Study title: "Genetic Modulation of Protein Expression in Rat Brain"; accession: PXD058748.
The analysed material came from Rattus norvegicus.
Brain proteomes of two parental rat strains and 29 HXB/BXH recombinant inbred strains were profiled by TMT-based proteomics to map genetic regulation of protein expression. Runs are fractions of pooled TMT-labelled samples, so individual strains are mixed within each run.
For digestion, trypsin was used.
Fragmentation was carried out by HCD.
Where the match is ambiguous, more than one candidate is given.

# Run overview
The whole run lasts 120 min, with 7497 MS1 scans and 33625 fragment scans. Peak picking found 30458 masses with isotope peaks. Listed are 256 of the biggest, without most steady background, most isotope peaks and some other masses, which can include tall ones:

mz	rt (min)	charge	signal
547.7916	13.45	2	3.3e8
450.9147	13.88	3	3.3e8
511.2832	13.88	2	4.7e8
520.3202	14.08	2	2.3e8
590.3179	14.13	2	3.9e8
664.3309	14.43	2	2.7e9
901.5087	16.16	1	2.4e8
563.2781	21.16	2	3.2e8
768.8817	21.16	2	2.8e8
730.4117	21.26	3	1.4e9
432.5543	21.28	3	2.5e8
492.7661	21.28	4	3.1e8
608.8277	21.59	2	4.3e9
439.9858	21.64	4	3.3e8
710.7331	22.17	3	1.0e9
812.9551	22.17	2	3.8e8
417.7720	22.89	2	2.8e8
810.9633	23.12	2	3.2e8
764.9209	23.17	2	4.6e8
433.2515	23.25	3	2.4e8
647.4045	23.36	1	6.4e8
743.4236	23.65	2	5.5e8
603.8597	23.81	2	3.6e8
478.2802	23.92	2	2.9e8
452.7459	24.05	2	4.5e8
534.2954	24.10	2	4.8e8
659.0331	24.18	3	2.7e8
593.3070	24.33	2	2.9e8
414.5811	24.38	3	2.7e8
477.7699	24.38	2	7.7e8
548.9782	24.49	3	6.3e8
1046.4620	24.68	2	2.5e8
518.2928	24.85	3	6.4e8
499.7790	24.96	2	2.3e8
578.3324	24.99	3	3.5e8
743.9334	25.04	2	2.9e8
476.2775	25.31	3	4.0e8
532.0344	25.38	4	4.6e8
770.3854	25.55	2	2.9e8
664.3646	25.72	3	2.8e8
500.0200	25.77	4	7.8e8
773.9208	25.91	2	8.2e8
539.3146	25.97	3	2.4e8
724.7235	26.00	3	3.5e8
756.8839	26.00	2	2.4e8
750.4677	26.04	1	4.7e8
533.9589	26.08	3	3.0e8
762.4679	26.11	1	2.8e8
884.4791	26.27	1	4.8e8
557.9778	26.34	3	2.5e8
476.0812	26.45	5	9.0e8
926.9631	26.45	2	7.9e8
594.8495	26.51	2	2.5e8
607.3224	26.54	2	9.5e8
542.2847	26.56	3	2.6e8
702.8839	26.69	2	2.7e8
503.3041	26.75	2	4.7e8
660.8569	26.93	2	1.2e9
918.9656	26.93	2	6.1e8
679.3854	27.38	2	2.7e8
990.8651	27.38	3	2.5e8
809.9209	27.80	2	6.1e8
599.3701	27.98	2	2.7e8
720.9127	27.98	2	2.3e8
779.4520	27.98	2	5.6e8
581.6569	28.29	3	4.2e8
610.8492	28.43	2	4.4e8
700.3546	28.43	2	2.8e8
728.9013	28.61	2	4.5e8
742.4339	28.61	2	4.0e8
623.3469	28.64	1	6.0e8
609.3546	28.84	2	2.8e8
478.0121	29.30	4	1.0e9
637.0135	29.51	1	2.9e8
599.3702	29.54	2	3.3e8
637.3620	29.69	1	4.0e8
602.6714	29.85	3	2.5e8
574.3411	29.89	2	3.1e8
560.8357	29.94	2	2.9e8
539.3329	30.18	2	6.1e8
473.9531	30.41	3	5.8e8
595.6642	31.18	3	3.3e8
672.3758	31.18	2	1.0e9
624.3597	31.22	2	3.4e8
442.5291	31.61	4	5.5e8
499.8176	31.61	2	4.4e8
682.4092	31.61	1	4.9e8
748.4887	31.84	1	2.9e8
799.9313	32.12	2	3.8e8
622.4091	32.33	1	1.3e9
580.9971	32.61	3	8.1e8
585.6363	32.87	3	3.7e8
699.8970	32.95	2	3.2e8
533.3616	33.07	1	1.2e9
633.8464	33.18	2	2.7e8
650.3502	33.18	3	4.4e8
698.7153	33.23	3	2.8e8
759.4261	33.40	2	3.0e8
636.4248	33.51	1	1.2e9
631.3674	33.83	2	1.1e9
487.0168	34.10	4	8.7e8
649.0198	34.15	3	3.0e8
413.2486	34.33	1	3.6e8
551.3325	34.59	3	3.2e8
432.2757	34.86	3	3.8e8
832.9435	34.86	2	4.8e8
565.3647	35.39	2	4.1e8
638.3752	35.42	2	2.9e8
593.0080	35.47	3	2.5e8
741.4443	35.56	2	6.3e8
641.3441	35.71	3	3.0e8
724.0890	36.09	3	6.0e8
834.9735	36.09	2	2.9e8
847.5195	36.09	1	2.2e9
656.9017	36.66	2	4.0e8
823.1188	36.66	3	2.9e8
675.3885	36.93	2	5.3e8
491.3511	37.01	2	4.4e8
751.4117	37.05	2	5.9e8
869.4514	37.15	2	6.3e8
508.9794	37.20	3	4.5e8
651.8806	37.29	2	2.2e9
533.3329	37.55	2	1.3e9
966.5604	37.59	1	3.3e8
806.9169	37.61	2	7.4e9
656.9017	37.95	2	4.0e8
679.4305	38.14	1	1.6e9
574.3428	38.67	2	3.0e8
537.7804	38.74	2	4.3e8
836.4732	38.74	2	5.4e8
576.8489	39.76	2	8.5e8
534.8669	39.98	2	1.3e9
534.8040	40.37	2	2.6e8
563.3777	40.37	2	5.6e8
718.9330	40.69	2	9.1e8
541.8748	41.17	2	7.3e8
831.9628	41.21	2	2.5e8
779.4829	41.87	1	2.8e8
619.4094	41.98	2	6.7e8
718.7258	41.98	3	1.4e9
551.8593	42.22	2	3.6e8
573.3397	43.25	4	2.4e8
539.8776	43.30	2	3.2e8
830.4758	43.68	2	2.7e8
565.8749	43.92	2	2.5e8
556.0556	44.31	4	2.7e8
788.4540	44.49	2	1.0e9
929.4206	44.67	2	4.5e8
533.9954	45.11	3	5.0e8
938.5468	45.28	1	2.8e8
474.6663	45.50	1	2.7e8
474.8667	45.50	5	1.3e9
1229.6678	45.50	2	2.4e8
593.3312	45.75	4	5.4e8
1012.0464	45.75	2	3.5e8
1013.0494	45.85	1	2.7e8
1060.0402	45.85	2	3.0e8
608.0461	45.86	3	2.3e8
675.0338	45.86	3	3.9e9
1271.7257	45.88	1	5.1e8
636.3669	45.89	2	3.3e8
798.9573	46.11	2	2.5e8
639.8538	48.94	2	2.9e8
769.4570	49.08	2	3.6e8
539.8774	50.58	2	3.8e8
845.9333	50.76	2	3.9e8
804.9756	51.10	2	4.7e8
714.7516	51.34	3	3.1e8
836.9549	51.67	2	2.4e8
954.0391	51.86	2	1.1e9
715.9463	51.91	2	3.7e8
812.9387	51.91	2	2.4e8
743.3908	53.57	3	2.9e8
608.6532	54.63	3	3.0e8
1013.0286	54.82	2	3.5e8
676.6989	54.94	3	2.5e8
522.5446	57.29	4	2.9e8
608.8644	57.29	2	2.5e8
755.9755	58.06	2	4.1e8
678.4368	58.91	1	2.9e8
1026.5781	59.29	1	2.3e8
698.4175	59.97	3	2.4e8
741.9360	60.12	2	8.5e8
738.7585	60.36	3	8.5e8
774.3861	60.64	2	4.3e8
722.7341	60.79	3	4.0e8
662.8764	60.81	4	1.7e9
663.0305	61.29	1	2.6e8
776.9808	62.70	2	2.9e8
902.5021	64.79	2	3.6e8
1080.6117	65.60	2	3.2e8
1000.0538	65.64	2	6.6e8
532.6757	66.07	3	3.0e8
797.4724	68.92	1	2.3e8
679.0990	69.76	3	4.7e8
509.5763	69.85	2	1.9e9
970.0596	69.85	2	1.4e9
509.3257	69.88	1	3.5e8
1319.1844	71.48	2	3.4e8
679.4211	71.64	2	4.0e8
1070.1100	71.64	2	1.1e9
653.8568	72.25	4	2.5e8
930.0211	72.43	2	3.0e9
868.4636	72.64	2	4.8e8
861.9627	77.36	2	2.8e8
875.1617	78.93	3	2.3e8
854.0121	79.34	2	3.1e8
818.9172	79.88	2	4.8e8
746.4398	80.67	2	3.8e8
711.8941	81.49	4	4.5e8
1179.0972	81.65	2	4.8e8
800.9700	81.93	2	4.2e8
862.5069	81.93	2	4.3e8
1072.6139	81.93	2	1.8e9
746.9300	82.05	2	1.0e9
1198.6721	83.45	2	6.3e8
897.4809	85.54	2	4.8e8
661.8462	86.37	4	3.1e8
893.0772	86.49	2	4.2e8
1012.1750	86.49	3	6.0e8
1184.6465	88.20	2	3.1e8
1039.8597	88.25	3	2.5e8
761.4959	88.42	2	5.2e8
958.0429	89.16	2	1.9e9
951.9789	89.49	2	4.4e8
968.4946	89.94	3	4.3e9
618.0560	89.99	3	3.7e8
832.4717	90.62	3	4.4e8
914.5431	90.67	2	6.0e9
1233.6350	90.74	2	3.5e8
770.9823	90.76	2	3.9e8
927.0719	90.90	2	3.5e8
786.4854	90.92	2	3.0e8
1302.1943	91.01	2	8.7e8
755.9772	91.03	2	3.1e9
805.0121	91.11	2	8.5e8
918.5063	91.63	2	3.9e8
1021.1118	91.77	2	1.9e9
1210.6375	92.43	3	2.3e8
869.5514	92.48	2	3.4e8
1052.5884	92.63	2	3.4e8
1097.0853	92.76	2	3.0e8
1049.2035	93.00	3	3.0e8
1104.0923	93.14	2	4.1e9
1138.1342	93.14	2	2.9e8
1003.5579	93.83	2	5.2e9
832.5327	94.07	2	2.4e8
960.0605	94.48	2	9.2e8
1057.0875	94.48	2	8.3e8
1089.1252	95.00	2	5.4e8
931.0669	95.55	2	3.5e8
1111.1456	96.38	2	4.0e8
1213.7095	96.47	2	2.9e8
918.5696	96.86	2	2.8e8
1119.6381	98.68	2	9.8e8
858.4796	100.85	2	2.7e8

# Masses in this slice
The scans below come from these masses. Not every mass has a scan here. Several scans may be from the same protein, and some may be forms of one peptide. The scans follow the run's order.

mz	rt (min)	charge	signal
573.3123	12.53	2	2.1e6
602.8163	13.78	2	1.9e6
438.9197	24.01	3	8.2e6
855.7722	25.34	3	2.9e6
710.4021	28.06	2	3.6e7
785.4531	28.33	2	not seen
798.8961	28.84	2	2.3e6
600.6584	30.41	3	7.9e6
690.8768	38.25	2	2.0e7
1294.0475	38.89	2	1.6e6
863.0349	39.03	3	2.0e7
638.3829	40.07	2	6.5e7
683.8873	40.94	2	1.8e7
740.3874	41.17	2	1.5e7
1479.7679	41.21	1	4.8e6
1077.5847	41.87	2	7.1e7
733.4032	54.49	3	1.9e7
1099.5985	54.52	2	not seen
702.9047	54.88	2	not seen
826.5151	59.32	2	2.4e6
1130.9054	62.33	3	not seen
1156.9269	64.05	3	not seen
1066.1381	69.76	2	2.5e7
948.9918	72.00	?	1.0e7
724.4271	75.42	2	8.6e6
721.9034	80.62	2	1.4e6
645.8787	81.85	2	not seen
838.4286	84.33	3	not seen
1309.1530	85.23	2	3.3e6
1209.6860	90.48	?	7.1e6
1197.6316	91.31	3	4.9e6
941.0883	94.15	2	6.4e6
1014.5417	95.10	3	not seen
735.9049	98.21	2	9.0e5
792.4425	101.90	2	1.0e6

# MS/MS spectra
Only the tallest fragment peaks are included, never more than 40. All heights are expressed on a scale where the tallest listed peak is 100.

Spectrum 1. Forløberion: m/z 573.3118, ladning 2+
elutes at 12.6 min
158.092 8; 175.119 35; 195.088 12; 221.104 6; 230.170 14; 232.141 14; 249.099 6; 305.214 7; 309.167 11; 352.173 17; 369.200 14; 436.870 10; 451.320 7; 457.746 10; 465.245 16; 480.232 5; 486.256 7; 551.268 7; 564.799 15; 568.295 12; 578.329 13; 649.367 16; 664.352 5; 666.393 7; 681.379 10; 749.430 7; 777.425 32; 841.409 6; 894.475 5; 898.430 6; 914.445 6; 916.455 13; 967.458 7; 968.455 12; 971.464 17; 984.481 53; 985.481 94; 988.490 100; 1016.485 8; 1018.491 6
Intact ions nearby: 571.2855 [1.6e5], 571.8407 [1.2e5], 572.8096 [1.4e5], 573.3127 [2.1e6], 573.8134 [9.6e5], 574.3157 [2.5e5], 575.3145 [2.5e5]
Rank 1: [TMTpro]-C[Carbamidomethyl]LAQHGR - 0.99
Fragment ions:
175.119	y1
777.425	b4
352.173	y3-NH3
465.245	b1
649.367	b3
564.799	precursor-NH3++
232.141	y2
369.200	y3
578.329	b2
568.295	y5
457.746	b5++
681.379	y6
158.092	y1-NH3
749.430	a4
486.256	b6++
305.214	cleaved tag
551.268	y5-NH3
480.232	y4-NH3
664.352	y6-NH3

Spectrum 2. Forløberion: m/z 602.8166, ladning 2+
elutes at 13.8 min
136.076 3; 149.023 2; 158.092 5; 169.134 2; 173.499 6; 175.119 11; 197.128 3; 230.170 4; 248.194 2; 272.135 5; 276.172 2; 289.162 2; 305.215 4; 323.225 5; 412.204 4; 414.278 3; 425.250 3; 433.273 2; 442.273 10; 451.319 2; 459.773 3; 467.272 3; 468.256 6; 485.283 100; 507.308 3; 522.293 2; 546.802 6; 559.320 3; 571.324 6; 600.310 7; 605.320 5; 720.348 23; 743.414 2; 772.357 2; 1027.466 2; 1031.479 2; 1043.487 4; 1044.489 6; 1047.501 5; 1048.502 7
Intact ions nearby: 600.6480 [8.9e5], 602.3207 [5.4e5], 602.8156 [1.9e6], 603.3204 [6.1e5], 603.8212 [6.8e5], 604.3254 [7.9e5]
Rank 1: [TMTpro]-QGDDPVGGR - 0.80
Fragment ions:
485.283	y5
720.348	b4
175.119	y1
600.310	y6
468.256	y5-NH3
272.135	y3-NH3
605.320	b3
158.092	y1-NH3
305.215	cleaved tag
197.128	internal PV
289.162	y3
433.273	b1
169.134	internal PV-CO
772.357	y8

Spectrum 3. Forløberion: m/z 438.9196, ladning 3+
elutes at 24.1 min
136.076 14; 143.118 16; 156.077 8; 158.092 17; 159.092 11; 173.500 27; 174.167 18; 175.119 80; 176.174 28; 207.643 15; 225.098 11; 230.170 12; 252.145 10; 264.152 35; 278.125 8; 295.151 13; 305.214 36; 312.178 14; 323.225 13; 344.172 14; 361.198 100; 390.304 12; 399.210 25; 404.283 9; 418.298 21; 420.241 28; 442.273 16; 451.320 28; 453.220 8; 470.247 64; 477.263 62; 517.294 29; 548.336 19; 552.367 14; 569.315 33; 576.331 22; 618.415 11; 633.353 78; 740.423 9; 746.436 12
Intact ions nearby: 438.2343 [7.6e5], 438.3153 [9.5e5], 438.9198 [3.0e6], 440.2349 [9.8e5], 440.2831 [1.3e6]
Rank 1: [TMTpro]-DGVGLVASHR - 0.99
Fragment ions:
175.119	y1
633.353	b4
470.247	y4
477.263	b2
305.214	cleaved tag
569.315	y5
420.241	b1
399.210	y3
576.331	b3
548.336	a3
158.092	y1-NH3
312.178	y2
295.151	y2-NH3
746.436	b5
225.098	internal SH
453.220	y4-NH3

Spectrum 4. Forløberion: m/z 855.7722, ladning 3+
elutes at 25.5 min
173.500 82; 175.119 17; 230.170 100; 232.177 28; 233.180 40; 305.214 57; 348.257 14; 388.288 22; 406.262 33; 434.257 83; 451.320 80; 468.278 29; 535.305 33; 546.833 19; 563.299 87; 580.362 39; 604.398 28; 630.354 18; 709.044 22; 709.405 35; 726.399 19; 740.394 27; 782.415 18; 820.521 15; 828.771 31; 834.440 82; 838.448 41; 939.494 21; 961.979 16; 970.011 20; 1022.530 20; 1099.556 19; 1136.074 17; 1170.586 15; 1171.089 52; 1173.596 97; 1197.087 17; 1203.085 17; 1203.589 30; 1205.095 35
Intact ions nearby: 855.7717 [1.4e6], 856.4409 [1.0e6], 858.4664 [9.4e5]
Rank 1: [TMTpro]-EEPK[TMTpro]EEEM[Oxidation]TEEEK[TMTpro] - 0.99
Fragment ions:
563.299	b2
434.257	b1
834.440	precursor-CH4SO+++
451.320	y1
305.214	cleaved tag
838.448	y4
580.362	y2
709.405	y3
406.262	a1
535.305	a2
740.394	b7++
939.494	y5
1022.530	y6-CH4SO
546.833	b4++

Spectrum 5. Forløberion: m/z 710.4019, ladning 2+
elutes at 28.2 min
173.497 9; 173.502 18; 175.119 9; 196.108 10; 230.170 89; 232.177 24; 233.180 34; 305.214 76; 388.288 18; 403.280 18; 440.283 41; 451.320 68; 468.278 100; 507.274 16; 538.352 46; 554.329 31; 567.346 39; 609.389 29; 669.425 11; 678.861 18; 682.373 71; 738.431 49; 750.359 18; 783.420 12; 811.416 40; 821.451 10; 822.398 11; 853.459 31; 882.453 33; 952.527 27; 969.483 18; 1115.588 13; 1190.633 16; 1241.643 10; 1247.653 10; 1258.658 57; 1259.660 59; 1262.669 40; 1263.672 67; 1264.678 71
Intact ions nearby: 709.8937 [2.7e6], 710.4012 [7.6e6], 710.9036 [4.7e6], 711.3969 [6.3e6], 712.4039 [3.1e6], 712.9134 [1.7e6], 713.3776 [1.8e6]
Rank 1: [TMTpro]-YVDEASK[TMTpro] - 0.99
Fragment ions:
468.278	b1
305.214	cleaved tag
682.373	b3
451.320	y1
738.431	y4
538.352	y2
440.283	a1
811.416	b4
567.346	b2
882.453	b5
853.459	y5
609.389	y3
952.527	y6
969.483	b6
783.420	a4

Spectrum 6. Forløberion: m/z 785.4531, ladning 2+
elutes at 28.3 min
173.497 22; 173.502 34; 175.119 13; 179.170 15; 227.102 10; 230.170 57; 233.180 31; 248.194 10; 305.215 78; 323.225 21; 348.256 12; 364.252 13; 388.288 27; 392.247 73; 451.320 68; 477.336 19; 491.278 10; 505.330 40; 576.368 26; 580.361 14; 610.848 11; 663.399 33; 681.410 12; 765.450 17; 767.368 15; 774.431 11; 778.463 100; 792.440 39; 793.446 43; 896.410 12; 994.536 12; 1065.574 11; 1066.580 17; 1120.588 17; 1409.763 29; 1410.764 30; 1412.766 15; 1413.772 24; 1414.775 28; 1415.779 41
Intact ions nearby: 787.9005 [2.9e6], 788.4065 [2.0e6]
Rank 1: [TMTpro]-SIASEPTEK[TMTpro] - 0.99
Fragment ions:
778.463	y4
305.215	cleaved tag
392.247	b1
451.320	y1
505.330	b2
792.440	b5
663.399	b4
576.368	b3
477.336	a2
580.361	y2
364.252	a1
681.410	y3
994.536	y6
1065.574	y7
774.431	b5-H2O
227.102	internal EP

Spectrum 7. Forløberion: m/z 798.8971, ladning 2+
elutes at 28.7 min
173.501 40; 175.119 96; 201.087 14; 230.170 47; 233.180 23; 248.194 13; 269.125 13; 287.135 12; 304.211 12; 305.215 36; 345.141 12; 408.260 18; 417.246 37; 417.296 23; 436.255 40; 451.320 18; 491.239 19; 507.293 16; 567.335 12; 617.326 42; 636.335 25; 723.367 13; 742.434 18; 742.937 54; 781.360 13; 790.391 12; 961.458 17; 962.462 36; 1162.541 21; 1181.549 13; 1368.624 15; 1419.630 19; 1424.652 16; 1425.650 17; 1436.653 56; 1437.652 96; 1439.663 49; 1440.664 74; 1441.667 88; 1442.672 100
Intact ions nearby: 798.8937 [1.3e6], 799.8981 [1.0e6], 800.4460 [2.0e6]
Rank 1: [TMTpro]-MAESQEAELER - 0.99
Fragment ions:
175.119	y1
617.326	y5
436.255	b1
417.246	y3
305.215	cleaved tag
962.462	b6-H2O
636.335	b3
1162.541	b8-H2O
408.260	a1
961.458	y8
507.293	b2
723.367	b4
287.135	y2-NH3
790.391	precursor-NH3++
345.141	internal ESQ

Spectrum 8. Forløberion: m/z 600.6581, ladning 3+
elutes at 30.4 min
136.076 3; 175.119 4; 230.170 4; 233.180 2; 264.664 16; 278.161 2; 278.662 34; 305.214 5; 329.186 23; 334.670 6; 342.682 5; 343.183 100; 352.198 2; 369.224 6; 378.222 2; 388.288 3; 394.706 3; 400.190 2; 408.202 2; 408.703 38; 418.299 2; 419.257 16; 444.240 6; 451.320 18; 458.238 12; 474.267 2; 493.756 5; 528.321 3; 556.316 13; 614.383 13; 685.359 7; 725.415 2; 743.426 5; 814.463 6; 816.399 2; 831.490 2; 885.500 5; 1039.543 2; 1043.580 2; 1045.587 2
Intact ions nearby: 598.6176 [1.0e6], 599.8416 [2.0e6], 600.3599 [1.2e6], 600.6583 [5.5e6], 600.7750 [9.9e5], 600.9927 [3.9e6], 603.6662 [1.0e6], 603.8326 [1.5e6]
Rank 1: [TMTpro]-NHEMVAAEYK[TMTpro] - 0.99
Fragment ions:
343.183	b3++
408.703	b4++
278.662	b2++
451.320	y1
419.257	b1
556.316	b2
614.383	y2
458.238	b5++
685.359	b3
334.670	b3-NH3++
814.463	y4
743.426	y3
305.214	cleaved tag
885.500	y5
493.756	b6++
136.076	imm. Y
528.321	a2
816.399	b4
400.190	b4-NH3++
725.415	y3-H2O

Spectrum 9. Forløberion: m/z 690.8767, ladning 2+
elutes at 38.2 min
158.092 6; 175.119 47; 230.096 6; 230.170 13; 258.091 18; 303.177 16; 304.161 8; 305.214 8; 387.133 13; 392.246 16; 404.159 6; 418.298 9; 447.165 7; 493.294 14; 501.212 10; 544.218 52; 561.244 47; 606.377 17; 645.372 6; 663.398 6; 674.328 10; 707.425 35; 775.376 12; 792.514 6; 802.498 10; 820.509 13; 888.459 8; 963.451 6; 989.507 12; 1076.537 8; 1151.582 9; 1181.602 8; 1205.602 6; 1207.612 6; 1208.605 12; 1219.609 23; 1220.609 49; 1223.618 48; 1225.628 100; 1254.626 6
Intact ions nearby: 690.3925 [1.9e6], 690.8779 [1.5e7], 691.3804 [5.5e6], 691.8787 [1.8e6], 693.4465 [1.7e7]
Rank 1: [TMTpro]-STITIPC[Carbamidomethyl]ER - 0.99
Fragment ions:
544.218	y4-NH3
561.244	y4
175.119	y1
707.425	b4
258.091	internal PC[Carbamidomethyl]
606.377	b3
392.246	b1
493.294	b2
387.133	internal PC[Carbamidomethyl]E
820.509	b5
989.507	y8
775.376	y6
674.328	y5
802.498	b5-H2O
305.214	cleaved tag
304.161	y2
888.459	y7
447.165	y3-NH3
230.096	internal PC[Carbamidomethyl]-CO
792.514	a5
158.092	y1-NH3

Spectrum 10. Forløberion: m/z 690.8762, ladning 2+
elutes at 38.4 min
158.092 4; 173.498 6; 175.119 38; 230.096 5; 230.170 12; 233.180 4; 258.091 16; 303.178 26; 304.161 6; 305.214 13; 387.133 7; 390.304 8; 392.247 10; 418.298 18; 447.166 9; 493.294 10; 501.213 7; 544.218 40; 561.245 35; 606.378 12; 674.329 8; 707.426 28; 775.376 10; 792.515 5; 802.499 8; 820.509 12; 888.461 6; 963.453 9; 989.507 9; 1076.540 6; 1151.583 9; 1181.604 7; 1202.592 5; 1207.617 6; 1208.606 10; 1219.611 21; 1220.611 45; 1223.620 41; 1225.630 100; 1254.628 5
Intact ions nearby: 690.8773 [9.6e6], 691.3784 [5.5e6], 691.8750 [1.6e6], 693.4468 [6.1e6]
The same precursor as scan 9 and at about the same time. Shared peaks include scan 9's b5, y1, y2, y4, y5, y6, y7 and y8.
Rank 1: [TMTpro]-STITIPC[Carbamidomethyl]ER - 0.99
Fragment ions:
544.218	y4-NH3
175.119	y1
561.245	y4
707.426	b4
305.214	cleaved tag
606.378	b3
820.509	b5
392.247	b1
493.294	b2
775.376	y6
989.507	y8
447.166	y3-NH3
802.499	b5-H2O
674.329	y5
387.133	internal PC[Carbamidomethyl]E
888.461	y7
304.161	y2
792.515	a5
158.092	y1-NH3

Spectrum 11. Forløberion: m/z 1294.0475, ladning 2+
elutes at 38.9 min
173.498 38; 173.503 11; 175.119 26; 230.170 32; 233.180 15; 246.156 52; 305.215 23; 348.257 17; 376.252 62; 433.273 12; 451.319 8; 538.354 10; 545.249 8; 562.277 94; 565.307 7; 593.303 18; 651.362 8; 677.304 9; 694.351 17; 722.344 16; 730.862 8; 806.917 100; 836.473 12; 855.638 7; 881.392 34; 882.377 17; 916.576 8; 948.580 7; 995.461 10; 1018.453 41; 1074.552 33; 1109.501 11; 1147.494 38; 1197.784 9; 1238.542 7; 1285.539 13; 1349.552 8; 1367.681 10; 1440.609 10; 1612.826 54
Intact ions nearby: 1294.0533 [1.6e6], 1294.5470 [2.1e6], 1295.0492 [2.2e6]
Rank 1: [TMTpro]-AGC[Carbamidomethyl]EC[Carbamidomethyl]LNESDEHGFDNC[Carbamidomethyl]LR - 0.99
Fragment ions:
562.277	y4
376.252	b1
1018.453	y8
1147.494	y9
881.392	y7
175.119	y1
305.215	cleaved tag
593.303	b3
348.257	a1
882.377	b5
694.351	a4
722.344	b4
1285.539	precursor-NH3++
433.273	b2
1109.501	b7
1440.609	b10
995.461	b6
677.304	y5
1349.552	y11
545.249	y4-NH3
1238.542	b8
565.307	a3

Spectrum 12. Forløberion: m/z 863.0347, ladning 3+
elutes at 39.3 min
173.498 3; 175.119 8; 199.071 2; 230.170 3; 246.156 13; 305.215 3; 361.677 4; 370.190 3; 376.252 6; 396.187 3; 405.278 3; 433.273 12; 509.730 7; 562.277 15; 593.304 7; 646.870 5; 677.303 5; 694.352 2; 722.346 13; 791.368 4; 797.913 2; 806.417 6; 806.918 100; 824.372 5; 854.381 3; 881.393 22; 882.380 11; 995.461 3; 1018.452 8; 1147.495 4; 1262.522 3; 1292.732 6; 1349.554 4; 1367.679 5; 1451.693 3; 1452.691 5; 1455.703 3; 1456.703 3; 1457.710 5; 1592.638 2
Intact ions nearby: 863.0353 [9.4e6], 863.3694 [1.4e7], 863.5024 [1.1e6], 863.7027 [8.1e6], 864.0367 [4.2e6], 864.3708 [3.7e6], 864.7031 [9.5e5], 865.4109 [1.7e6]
Same neutral mass as scan 11, in a different charge state and at about the same time. Shared peaks include that scan's b6, y1, y4, y5, y7, y8, y9 and y11.
Rank 1: [TMTpro]-AGC[Carbamidomethyl]EC[Carbamidomethyl]LNESDEHGFDNC[Carbamidomethyl]LR - 0.99
Fragment ions:
881.393	y7
562.277	y4
722.346	b4
433.273	b2
882.380	b5
1018.452	y8
175.119	y1
509.730	y8++
593.304	b3
376.252	b1
824.372	y6
677.303	y5
1349.554	y11
1147.495	y9
305.215	cleaved tag
854.381	a5
995.461	b6
405.278	a2
1262.522	y10
1592.638	y13
694.352	a4

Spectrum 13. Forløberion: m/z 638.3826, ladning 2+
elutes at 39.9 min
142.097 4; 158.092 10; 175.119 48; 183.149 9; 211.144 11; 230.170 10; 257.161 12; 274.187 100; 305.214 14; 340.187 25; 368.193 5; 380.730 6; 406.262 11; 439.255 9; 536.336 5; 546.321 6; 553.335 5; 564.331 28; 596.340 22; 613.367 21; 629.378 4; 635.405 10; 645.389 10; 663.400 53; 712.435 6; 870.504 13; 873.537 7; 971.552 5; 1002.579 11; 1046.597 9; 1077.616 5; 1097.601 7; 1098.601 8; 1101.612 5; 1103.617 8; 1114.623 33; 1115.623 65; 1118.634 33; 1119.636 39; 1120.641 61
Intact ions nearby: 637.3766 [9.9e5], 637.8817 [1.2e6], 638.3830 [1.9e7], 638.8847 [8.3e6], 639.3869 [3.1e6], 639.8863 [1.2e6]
Rank 1: [TMTpro]-TGTVPLEVR - 0.99
Fragment ions:
274.187	y2
663.400	b4
175.119	y1
564.331	b3
340.187	internal PLE
596.340	y5-NH3
613.367	y5
305.214	cleaved tag
870.504	y8
257.161	y2-NH3
1002.579	b7
406.262	b1
211.144	internal PL
158.092	y1-NH3
635.405	a4
645.389	b4-H2O
439.255	internal VPLE
183.149	internal PL-CO
873.537	b6
712.435	y6
546.321	b3-H2O
536.336	a3
629.378	precursor-H2O++

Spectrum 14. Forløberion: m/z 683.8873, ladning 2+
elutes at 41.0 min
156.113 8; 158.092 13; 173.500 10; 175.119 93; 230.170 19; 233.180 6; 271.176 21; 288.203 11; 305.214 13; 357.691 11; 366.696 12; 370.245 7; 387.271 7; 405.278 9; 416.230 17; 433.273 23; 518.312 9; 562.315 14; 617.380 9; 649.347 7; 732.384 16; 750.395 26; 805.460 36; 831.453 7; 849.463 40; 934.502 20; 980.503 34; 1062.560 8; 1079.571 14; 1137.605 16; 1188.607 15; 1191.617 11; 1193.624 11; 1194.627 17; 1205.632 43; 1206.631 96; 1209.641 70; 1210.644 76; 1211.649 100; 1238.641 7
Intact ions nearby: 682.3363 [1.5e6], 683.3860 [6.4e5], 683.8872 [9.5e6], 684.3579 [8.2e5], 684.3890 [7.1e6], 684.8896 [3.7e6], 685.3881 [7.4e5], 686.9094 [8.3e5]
Rank 1: [TMTpro]-QESTVMVLR - 0.99
Fragment ions:
175.119	y1
849.463	b5
805.460	y7
980.503	b6
750.395	b4
433.273	b1
271.176	y2-NH3
934.502	y8
732.384	b4-H2O
562.315	b2
1079.571	b7
305.214	cleaved tag
158.092	y1-NH3
288.203	y2
405.278	a1
617.380	y5
518.312	y4
649.347	b3
370.245	y3-NH3
831.453	b5-H2O
387.271	y3

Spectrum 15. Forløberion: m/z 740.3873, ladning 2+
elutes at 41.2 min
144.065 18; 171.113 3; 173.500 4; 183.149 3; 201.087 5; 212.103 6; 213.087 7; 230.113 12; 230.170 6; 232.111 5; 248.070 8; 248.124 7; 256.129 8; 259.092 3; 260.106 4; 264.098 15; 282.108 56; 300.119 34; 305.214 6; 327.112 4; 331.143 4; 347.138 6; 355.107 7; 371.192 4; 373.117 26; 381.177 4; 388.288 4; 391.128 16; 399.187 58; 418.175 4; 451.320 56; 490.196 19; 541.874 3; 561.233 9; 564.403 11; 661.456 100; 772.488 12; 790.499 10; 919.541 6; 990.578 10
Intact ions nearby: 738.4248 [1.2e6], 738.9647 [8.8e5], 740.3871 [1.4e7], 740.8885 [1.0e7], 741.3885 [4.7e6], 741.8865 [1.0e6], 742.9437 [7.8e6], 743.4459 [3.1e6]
Rank 1: [Acetyl]-TSC[Carbamidomethyl]VAEEPIK[TMTpro] - 0.99
Fragment ions:
661.456	y3
451.320	y1
373.117	b3-H2O
490.196	b4
144.065	b1
391.128	b3
772.488	y4-H2O
564.403	y2
790.499	y4
990.578	y6
561.233	b5
248.070	internal SC[Carbamidomethyl]
213.087	b2-H2O
919.541	y5
305.214	cleaved tag
347.138	internal SC[Carbamidomethyl]V
232.111	internal C[Carbamidomethyl]V-CO
201.087	internal AE
260.106	internal C[Carbamidomethyl]V
331.143	internal C[Carbamidomethyl]VA
418.175	internal SC[Carbamidomethyl]VA
259.092	internal EE
171.113	internal VA

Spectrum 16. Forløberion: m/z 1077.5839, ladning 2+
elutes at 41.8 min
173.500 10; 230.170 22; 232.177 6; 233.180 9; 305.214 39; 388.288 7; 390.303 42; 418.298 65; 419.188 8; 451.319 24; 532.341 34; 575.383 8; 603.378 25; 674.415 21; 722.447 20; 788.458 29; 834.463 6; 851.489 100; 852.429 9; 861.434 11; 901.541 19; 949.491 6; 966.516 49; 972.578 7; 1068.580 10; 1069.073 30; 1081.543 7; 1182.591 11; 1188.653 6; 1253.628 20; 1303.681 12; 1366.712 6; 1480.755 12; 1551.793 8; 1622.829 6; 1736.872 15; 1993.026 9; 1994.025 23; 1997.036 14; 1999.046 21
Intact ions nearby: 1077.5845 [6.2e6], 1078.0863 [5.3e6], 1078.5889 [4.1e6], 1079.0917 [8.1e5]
Rank 1: [TMTpro]-INAANIATDDERDK[TMTpro] - 0.99
Fragment ions:
851.489	y4
418.298	b1
966.516	y5
390.303	a1
305.214	cleaved tag
532.341	b2
1069.073	precursor-NH3++
788.458	b5
603.378	b3
451.319	y1
674.415	b4
1253.628	y8
722.447	y3
901.541	b6
1736.872	y13
1303.681	b10
1480.755	y10
1182.591	y7
1068.580	precursor-H2O++
852.429	b13++
575.383	a3
1551.793	y11
972.578	b7
1081.543	y6
1366.712	y9
1188.653	b9
1622.829	y12
949.491	y5-NH3
834.463	y4-NH3

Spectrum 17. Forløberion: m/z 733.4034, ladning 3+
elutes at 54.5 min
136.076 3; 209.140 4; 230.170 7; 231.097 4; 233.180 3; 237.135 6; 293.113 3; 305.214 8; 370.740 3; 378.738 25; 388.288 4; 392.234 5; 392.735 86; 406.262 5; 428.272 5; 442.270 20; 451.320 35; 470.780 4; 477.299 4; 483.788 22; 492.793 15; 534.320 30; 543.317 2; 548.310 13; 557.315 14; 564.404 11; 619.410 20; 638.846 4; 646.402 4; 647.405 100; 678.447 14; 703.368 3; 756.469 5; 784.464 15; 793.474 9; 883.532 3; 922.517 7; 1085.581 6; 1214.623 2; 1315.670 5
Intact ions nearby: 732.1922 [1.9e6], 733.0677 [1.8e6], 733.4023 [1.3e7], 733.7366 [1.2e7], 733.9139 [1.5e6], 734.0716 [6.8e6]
Rank 1: [TMTpro]-TAGLHVTEYEDNLK[TMTpro] - 0.99
Fragment ions:
647.405	b4
392.735	b5++
451.320	y1
534.320	b3
483.788	b7-H2O++
442.270	b6++
619.410	a4
492.793	b7++
784.464	b5
557.315	b8++
678.447	y3
548.310	b8-H2O++
564.404	y2
793.474	y4
305.214	cleaved tag
922.517	y5
237.135	internal HV
1085.581	y6
756.469	a5
1315.670	y8
406.262	b1
477.299	b2
209.140	internal HV-CO
638.846	b9++
231.097	internal TE
883.532	b6
136.076	imm. Y
293.113	internal EY
703.368	b10++
1214.623	y7

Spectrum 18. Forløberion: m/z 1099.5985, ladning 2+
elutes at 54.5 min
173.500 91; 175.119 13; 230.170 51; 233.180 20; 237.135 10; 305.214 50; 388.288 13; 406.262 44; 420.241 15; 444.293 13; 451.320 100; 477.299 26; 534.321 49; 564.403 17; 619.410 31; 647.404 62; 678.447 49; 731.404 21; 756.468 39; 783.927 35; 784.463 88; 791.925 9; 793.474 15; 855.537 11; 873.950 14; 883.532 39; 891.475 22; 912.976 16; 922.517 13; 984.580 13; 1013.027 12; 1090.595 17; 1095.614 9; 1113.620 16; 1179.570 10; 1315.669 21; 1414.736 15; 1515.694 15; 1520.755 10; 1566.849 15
Same neutral mass as scan 17, in a different charge state and at about the same time. Recurring here: that scan's b5, b6, y1, y2, y3, y4, y5 and y8.
Rank 1: [TMTpro]-TAGLHVTEYEDNLK[TMTpro] - 0.99
Fragment ions:
451.320	y1
784.463	b5
647.404	b4
305.214	cleaved tag
678.447	y3
534.321	b3
406.262	b1
883.532	b6
756.468	a5
619.410	a4
477.299	b2
1315.669	y8
1090.595	precursor-H2O++
564.403	y2
1113.620	b8
1414.736	y9
793.474	y4
922.517	y5
984.580	b7
855.537	a6
1520.755	b11
237.135	internal HV
1095.614	b8-H2O

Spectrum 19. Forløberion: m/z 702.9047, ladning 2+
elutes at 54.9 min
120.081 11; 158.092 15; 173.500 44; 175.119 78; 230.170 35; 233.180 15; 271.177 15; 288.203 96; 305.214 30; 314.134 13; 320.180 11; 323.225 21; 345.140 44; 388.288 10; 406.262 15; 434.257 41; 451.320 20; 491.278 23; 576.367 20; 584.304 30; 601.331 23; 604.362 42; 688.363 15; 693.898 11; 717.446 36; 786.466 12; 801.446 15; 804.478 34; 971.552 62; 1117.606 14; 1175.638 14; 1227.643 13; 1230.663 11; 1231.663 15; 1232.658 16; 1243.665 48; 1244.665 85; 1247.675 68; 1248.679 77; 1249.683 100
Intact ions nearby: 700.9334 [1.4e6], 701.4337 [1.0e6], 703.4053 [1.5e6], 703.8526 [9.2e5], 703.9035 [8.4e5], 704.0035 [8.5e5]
Rank 1: [TMTpro]-EGILSPSELR - 0.99
Fragment ions:
288.203	y2
175.119	y1
971.552	y9
604.362	b3
434.257	b1
717.446	b4
804.478	b5
584.304	y5-NH3
305.214	cleaved tag
491.278	b2
601.331	y5
576.367	a3
271.177	y2-NH3
158.092	y1-NH3
688.363	y6
406.262	a1
801.446	y7
1117.606	b8
314.134	internal PSE
786.466	b5-H2O
693.898	precursor-H2O++

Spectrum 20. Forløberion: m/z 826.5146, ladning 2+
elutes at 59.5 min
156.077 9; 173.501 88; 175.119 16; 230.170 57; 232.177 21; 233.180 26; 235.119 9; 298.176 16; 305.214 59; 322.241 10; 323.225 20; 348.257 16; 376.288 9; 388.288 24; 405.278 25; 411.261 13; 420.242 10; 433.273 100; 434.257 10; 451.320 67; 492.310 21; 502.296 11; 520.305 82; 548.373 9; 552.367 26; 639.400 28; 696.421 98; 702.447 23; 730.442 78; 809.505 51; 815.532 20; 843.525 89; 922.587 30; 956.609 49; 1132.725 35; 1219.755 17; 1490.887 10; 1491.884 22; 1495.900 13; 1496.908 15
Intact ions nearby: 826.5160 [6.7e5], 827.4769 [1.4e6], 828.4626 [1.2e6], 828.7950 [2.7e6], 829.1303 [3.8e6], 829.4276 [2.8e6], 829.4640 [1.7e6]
Rank 1: [TMTpro]-QSPLLIGSTK[TMTpro] - 0.99
Fragment ions:
433.273	b1
696.421	y4
843.525	b5
520.305	b2
730.442	b4
451.320	y1
305.214	cleaved tag
809.505	y5
956.609	b6
1132.725	y8
922.587	y6
639.400	y3
552.367	y2
405.278	a1
702.447	a4
492.310	a2
815.532	a5
1219.755	y9
298.176	internal SPL
411.261	internal SPLL
502.296	b2-H2O

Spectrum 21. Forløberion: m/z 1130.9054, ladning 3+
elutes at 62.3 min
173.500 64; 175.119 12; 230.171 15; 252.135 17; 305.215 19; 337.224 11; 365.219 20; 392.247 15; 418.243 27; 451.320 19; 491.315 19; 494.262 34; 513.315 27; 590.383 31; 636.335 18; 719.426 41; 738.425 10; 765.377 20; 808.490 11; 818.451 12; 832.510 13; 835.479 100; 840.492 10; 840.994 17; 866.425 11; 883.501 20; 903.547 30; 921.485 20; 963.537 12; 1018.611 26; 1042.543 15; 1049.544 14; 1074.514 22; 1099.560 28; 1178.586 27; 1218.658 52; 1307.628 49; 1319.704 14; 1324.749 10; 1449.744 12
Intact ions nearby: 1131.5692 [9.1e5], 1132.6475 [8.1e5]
Rank 1: [TMTpro]-SVVESDQEEPPGLEAAETPSAQPPQPLQR - 0.99
Fragment ions:
835.479	y7
1218.658	y11
1307.628	b9
719.426	b4
494.262	internal PPGLE
590.383	b3
1178.586	b8
418.243	y7++
513.315	y4
921.485	b6
365.219	internal PPGL
491.315	b2
305.215	cleaved tag
252.135	internal PPG
1042.543	y20++
392.247	b1
1049.544	b7
1319.704	y12
963.537	y8
175.119	y1
818.451	y7-NH3
738.425	y6

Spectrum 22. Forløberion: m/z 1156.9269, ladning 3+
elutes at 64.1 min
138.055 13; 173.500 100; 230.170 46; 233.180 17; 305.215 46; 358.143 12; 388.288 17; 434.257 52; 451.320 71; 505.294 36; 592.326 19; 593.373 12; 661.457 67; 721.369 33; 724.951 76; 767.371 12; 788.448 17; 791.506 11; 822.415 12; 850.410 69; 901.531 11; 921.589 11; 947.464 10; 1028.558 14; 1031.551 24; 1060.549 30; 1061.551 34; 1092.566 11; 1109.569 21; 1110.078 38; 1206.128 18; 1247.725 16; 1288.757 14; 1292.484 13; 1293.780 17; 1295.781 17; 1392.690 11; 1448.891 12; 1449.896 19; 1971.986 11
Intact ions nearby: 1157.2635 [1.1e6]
Rank 1: [TMTpro]-EASEEPLPMETEEEDPK[TMTpro]EEPIK[TMTpro] - 0.90
Fragment ions:
724.951	y7++
451.320	y1
850.410	b5
661.457	y3
434.257	b1
305.215	cleaved tag
505.294	b2
1061.551	b7 iso1
721.369	b4
1060.549	b7
1449.896	y7 iso1
592.326	b3
788.448	internal PK[TMTpro]EE
1448.891	y7
822.415	a5
358.143	internal PME
901.531	y5-H2O
947.464	b6

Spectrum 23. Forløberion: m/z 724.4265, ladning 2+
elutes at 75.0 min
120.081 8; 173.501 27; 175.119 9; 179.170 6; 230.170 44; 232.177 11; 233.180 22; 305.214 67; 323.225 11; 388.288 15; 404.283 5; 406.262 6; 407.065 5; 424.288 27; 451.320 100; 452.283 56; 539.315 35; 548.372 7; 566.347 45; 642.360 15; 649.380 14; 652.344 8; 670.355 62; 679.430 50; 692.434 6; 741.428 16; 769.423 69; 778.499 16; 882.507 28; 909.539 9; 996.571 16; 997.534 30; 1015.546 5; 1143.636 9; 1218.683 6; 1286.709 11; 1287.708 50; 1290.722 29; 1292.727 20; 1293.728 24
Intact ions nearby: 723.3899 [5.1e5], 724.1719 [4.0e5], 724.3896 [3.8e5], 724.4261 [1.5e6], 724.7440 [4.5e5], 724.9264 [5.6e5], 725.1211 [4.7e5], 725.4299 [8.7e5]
Rank 1: [TMTpro]-FSMVIDK[TMTpro] - 0.98
Fragment ions:
451.320	y1
769.423	b4
305.214	cleaved tag
670.355	b3
452.283	b1
679.430	y3
566.347	y2
539.315	b2
997.534	b6
882.507	b5
424.288	a1
996.571	y6
778.499	y4
741.428	a4
642.360	a3
909.539	y5
120.081	imm. F
652.344	b3-H2O

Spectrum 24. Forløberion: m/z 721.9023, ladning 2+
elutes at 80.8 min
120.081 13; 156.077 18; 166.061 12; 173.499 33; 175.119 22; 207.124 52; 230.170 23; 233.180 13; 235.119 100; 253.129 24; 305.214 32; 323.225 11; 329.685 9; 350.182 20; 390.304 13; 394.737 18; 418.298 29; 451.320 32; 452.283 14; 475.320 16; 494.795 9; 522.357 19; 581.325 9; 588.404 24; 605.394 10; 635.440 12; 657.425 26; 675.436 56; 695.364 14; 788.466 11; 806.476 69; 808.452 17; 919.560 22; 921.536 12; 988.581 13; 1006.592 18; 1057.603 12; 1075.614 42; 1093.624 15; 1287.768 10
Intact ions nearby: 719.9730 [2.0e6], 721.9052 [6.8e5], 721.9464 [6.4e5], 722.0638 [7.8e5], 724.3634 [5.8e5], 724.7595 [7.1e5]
Rank 1: [TMTpro]-LGLSMLSSPHP - 0.99
Fragment ions:
235.119	y2-H2O
806.476	b5
675.436	b4
1075.614	b8-H2O
305.214	cleaved tag
418.298	b1
657.425	b4-H2O
588.404	b3
253.129	y2
919.560	b6
350.182	y3
1006.592	b7
475.320	b2
1093.624	b8
988.581	b7-H2O
390.304	a1
788.466	b5-H2O

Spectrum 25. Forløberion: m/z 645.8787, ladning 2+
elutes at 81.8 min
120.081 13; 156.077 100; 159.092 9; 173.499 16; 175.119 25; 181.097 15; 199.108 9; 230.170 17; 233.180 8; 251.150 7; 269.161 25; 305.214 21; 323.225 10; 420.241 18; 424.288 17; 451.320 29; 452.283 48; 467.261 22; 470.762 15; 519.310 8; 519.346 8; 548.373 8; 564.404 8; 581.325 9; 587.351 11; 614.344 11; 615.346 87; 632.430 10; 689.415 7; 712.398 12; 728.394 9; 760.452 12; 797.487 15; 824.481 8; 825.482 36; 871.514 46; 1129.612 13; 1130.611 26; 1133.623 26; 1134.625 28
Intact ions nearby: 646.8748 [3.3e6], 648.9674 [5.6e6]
Rank 1: [TMTpro]-DVLGAWGLR - 0.99
Fragment ions:
871.514	y8
175.119	y1
305.214	cleaved tag
420.241	b1
760.452	b5
159.092	imm. W
519.310	b2
689.415	b4

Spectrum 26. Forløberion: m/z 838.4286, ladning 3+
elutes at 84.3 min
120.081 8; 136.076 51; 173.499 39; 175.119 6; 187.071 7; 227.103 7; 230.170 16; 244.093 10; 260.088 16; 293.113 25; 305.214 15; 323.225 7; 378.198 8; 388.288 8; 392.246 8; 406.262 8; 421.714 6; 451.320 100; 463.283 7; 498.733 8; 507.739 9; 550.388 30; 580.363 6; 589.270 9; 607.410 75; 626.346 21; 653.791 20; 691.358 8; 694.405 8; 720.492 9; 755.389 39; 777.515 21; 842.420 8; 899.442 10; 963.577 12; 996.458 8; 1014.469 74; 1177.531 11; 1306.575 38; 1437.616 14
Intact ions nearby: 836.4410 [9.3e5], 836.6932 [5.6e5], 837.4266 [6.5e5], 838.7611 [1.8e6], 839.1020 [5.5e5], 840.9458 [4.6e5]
Rank 1: [TMTpro]-TGYESGDYEMLGEGLGVK[TMTpro] - 0.99
Fragment ions:
451.320	y1
607.410	y3
1014.469	b7
136.076	imm. Y
755.389	b4
1306.575	b9
550.388	y2
293.113	internal YE
626.346	b3
777.515	y5
260.088	internal SGD
305.214	cleaved tag
1437.616	b10
963.577	y7
1177.531	b8
899.442	b6
244.093	internal GEG
720.492	y4
996.458	b7-H2O
842.420	b5
406.262	b1
187.071	internal GE
463.283	b2

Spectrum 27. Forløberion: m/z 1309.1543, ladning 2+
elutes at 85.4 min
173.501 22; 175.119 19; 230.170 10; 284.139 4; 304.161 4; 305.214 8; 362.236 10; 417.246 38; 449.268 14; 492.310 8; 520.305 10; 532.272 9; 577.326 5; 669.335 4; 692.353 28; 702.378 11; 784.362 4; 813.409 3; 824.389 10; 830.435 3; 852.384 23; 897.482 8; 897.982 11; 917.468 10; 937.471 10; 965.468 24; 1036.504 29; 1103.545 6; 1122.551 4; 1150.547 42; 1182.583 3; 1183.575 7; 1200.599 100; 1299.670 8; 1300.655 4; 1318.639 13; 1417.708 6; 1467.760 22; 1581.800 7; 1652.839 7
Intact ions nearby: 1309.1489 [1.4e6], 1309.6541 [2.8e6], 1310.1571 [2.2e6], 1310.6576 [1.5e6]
Rank 1: [TMTpro]-GSAGDC[Carbamidomethyl]LANPAVPWSQGIDIER - 0.99
Fragment ions:
1200.599	y10
1150.547	b9
417.246	y3
1036.504	b8
692.353	b5
965.468	b7
852.384	b6
1467.760	y13
175.119	y1
449.268	b2
1318.639	b11
702.378	y6
520.305	b3
917.468	y8
824.389	a6
362.236	b1
937.471	a7
532.272	y4
305.214	cleaved tag
1299.670	y11
492.310	a3
1652.839	y15
1581.800	y14
1183.575	y10-NH3
1103.545	y9
1417.708	b12
577.326	b4
1122.551	a9
304.161	y2
284.139	internal PW
669.335	internal PWSQGI
813.409	y7-NH3
1182.583	y10-H2O
830.435	y7

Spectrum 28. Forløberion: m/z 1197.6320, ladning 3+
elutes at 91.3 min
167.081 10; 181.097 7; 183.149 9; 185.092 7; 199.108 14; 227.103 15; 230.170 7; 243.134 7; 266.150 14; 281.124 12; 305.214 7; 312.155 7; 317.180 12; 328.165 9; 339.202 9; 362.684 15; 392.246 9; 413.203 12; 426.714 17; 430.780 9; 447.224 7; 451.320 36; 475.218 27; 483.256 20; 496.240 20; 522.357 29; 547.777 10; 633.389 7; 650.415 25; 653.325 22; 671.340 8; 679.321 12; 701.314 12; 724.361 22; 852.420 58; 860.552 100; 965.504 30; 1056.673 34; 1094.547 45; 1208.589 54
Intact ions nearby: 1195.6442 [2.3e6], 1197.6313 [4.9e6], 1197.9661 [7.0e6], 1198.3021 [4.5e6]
Rank 1: [TMTpro]-STC[Carbamidomethyl]AQLENPSVETLPEPTFEPVPIQAK[TMTpro] - 0.90
Fragment ions:
860.552	y5
852.420	b5
1208.589	b8
1094.547	b7
451.320	y1
1056.673	y7
965.504	b6
522.357	y2
475.218	internal EPTF
650.415	y3
724.361	b4
653.325	b3
227.103	internal PE
199.108	internal PT
413.203	internal PSVE
701.314	internal PEPTFE
167.081	internal PS-H2O
430.780	y5++
339.202	internal PIQ
392.246	b1
671.340	internal PTFEPV
181.097	internal PT-H2O
243.134	internal LE
185.092	internal PS
305.214	cleaved tag
633.389	y3-NH3

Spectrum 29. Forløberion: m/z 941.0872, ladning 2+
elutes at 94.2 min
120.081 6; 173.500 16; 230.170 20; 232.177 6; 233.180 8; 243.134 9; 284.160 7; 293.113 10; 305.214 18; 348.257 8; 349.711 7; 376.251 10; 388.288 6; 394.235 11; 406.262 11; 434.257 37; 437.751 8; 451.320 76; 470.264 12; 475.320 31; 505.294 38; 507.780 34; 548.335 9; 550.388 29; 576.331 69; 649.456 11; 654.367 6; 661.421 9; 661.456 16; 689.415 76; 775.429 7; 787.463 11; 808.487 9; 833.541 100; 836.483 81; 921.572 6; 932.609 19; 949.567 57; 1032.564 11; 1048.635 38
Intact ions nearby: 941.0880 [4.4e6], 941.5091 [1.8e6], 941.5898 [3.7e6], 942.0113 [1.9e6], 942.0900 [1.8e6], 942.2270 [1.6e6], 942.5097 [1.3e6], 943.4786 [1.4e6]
Rank 1: [TMTpro]-EAALFIVPSVVK[TMTpro] - 0.99
Fragment ions:
833.541	y5
836.483	b5
689.415	b4
451.320	y1
576.331	b3
949.567	b6
505.294	b2
1048.635	b7
434.257	b1
550.388	y2
932.609	y6
305.214	cleaved tag
406.262	a1
649.456	y3
661.421	a4
548.335	a3
808.487	a5
284.160	internal VPS
921.572	a6
120.081	imm. F

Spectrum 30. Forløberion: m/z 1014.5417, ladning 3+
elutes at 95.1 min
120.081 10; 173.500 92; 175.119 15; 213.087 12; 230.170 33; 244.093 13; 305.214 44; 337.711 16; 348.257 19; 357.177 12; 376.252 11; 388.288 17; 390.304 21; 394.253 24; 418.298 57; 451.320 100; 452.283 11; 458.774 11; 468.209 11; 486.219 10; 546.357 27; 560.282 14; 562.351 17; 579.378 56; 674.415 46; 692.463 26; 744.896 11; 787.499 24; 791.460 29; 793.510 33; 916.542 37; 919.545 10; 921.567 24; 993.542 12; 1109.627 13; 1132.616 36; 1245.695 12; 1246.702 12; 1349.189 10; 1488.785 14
Rank 1: [TMTpro]-IQQLESELQDLEM[Oxidation]ENQTLQK[TMTpro] - 0.90
Fragment ions:
451.320	y1
418.298	b1
579.378	y2
674.415	b3
305.214	cleaved tag
916.542	b5
1132.616	b7
793.510	y4
546.357	b2
692.463	y3
787.499	b4
921.567	y5
390.304	a1
562.351	y2-NH3
1488.785	b10
244.093	internal QD
1246.702	b8 iso1
357.177	internal LQD
1245.695	b8
452.283	y5-H2O++
486.219	internal ELQD

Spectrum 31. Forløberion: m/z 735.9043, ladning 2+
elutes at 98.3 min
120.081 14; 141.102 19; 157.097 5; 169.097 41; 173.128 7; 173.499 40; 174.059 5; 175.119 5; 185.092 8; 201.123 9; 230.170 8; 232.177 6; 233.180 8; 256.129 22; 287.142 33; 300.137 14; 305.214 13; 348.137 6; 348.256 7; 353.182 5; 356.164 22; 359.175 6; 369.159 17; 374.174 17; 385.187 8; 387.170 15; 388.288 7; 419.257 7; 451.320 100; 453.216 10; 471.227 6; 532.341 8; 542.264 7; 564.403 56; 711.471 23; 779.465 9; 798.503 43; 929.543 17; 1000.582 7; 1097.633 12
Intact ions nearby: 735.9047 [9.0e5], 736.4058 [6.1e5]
Rank 1: [Acetyl]-MLSPAMSFLK[TMTpro] - 0.99
Fragment ions:
451.320	y1
564.403	y2
798.503	y4
169.097	internal PA
287.142	b2
711.471	y3
256.129	internal SPA
356.164	b3-H2O
141.102	internal PA-CO
374.174	b3
929.543	y5
387.170	internal SPAM
120.081	imm. F
300.137	internal PAM
305.214	cleaved tag
1097.633	y7
453.216	b4-H2O
201.123	internal LS
185.092	internal SP
542.264	b5
1000.582	y6
173.128	internal LS-CO
471.227	b4
174.059	b1
157.097	internal SP-CO

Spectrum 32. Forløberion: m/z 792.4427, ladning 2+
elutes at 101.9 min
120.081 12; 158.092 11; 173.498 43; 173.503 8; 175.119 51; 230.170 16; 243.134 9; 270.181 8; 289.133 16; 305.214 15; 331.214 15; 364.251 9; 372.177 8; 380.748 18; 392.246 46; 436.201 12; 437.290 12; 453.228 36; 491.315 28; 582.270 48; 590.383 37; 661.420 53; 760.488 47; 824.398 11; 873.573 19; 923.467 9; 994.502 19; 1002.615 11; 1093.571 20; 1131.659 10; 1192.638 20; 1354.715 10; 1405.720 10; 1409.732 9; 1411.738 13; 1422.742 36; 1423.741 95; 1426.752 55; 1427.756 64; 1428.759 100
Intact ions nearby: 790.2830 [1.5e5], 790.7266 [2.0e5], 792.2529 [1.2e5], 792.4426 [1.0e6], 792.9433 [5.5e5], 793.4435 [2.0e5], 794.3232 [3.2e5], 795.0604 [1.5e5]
Rank 1: [TMTpro]-SVVAVLEEFMR - 0.99
Fragment ions:
661.420	b4
175.119	y1
582.270	y4
760.488	b5
392.246	b1
590.383	b3
453.228	y3
491.315	b2
1192.638	y10
1093.571	y9
873.573	b6
994.502	y8
289.133	y2-NH3
305.214	cleaved tag
120.081	imm. F
436.201	y3-NH3
1002.615	b7
824.398	y6
158.092	y1-NH3
1131.659	b8
364.251	a1
923.467	y7
243.134	internal LE
372.177	internal LEE
270.181	internal VVA

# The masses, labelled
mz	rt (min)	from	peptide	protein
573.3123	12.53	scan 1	[TMTpro]-C[Carbamidomethyl]LAQHGR	Fasn
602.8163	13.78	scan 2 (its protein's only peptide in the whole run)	[TMTpro]-QGDDPVGGR (uncertain)	Tns3, if the peptide is right (rests on one peptide)
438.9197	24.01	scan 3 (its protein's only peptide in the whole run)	[TMTpro]-DGVGLVASHR	Fgfr3 (rests on one peptide)
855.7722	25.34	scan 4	[TMTpro]-EEPK[TMTpro]EEEM[Oxidation]TEEEK[TMTpro]	Tcerg1
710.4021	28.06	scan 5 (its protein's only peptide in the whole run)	[TMTpro]-YVDEASK[TMTpro]	Rps16 (rests on one peptide)
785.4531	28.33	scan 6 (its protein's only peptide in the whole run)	[TMTpro]-SIASEPTEK[TMTpro]	Itga1 (rests on one peptide)
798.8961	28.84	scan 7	[TMTpro]-MAESQEAELER	Akap9
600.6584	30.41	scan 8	[TMTpro]-NHEMVAAEYK[TMTpro]	Ccdc88a
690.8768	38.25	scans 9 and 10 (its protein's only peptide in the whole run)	[TMTpro]-STITIPC[Carbamidomethyl]ER	Ig-like domain-containing protein (A0A8I6A668) (rests on one peptide)
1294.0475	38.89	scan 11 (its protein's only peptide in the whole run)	[TMTpro]-AGC[Carbamidomethyl]EC[Carbamidomethyl]LNESDEHGFDNC[Carbamidomethyl]LR	Txnl1 (rests on one peptide)
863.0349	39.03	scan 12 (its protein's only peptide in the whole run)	[TMTpro]-AGC[Carbamidomethyl]EC[Carbamidomethyl]LNESDEHGFDNC[Carbamidomethyl]LR	Txnl1 (rests on one peptide)
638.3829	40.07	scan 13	[TMTpro]-TGTVPLEVR	Fasn
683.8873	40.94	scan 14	[TMTpro]-QESTVMVLR	Puf60
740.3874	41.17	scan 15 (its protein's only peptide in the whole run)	[Acetyl]-TSC[Carbamidomethyl]VAEEPIK[TMTpro]	Aspa (rests on one peptide)
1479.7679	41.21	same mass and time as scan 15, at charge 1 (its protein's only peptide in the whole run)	[Acetyl]-TSC[Carbamidomethyl]VAEEPIK[TMTpro]	Aspa (rests on one peptide)
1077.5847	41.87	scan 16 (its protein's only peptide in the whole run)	[TMTpro]-INAANIATDDERDK[TMTpro]	Atp1b2 (rests on one peptide)
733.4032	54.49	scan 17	[TMTpro]-TAGLHVTEYEDNLK[TMTpro]	Etfdh
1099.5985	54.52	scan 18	[TMTpro]-TAGLHVTEYEDNLK[TMTpro]	Etfdh
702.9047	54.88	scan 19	[TMTpro]-EGILSPSELR	Arhgef12
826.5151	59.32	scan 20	[TMTpro]-QSPLLIGSTK[TMTpro]	Fasn
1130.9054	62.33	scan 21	[TMTpro]-SVVESDQEEPPGLEAAETPSAQPPQPLQR	Wnk2
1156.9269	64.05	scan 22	[TMTpro]-EASEEPLPMETEEEDPK[TMTpro]EEPIK[TMTpro]	Tcerg1
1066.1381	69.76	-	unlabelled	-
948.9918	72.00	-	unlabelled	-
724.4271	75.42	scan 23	[TMTpro]-FSMVIDK[TMTpro]	Prdx5
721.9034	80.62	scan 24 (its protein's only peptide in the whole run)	[TMTpro]-LGLSMLSSPHP	Tmem14c (rests on one peptide)
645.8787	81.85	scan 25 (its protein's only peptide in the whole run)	[TMTpro]-DVLGAWGLR	Ddn (rests on one peptide)
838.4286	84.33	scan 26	[TMTpro]-TGYESGDYEMLGEGLGVK[TMTpro]	Dctn2
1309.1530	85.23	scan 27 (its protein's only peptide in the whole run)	[TMTpro]-GSAGDC[Carbamidomethyl]LANPAVPWSQGIDIER	Gria3 (or a close relative) (rests on one peptide)
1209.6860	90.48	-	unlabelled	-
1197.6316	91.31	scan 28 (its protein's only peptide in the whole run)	[TMTpro]-STC[Carbamidomethyl]AQLENPSVETLPEPTFEPVPIQAK[TMTpro]	Agt (rests on one peptide)
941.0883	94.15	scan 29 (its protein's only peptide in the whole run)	[TMTpro]-EAALFIVPSVVK[TMTpro]	Krit1 (rests on one peptide)
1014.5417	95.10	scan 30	[TMTpro]-IQQLESELQDLEM[Oxidation]ENQTLQK[TMTpro]	Ccdc88a
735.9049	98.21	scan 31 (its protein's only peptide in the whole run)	[Acetyl]-MLSPAMSFLK[TMTpro]	Clns1a (rests on one peptide)
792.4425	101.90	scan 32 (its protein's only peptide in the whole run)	[TMTpro]-SVVAVLEEFMR	C10h17orf75 (rests on one peptide)

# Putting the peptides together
- Scans 1, 13 and 20: 3 peptides of Fatty acid synthase (Fasn, P12785). These scans cover residues 317-326, 928-936 and 1753-1759 of its 2505 residues.
- Scans 4 and 22: 2 peptides of Transcription elongation regulator 1 (Tcerg1, A0ABK0LU61). These scans cover residues 490-511 and 515-527 of its 1109 residues.
- Scans 8 and 30: 2 peptides of Coiled coil domain containing 88A (Ccdc88a, A0ABK0LW68). These scans cover residues 779-798 and 1232-1241 of its 2016 residues.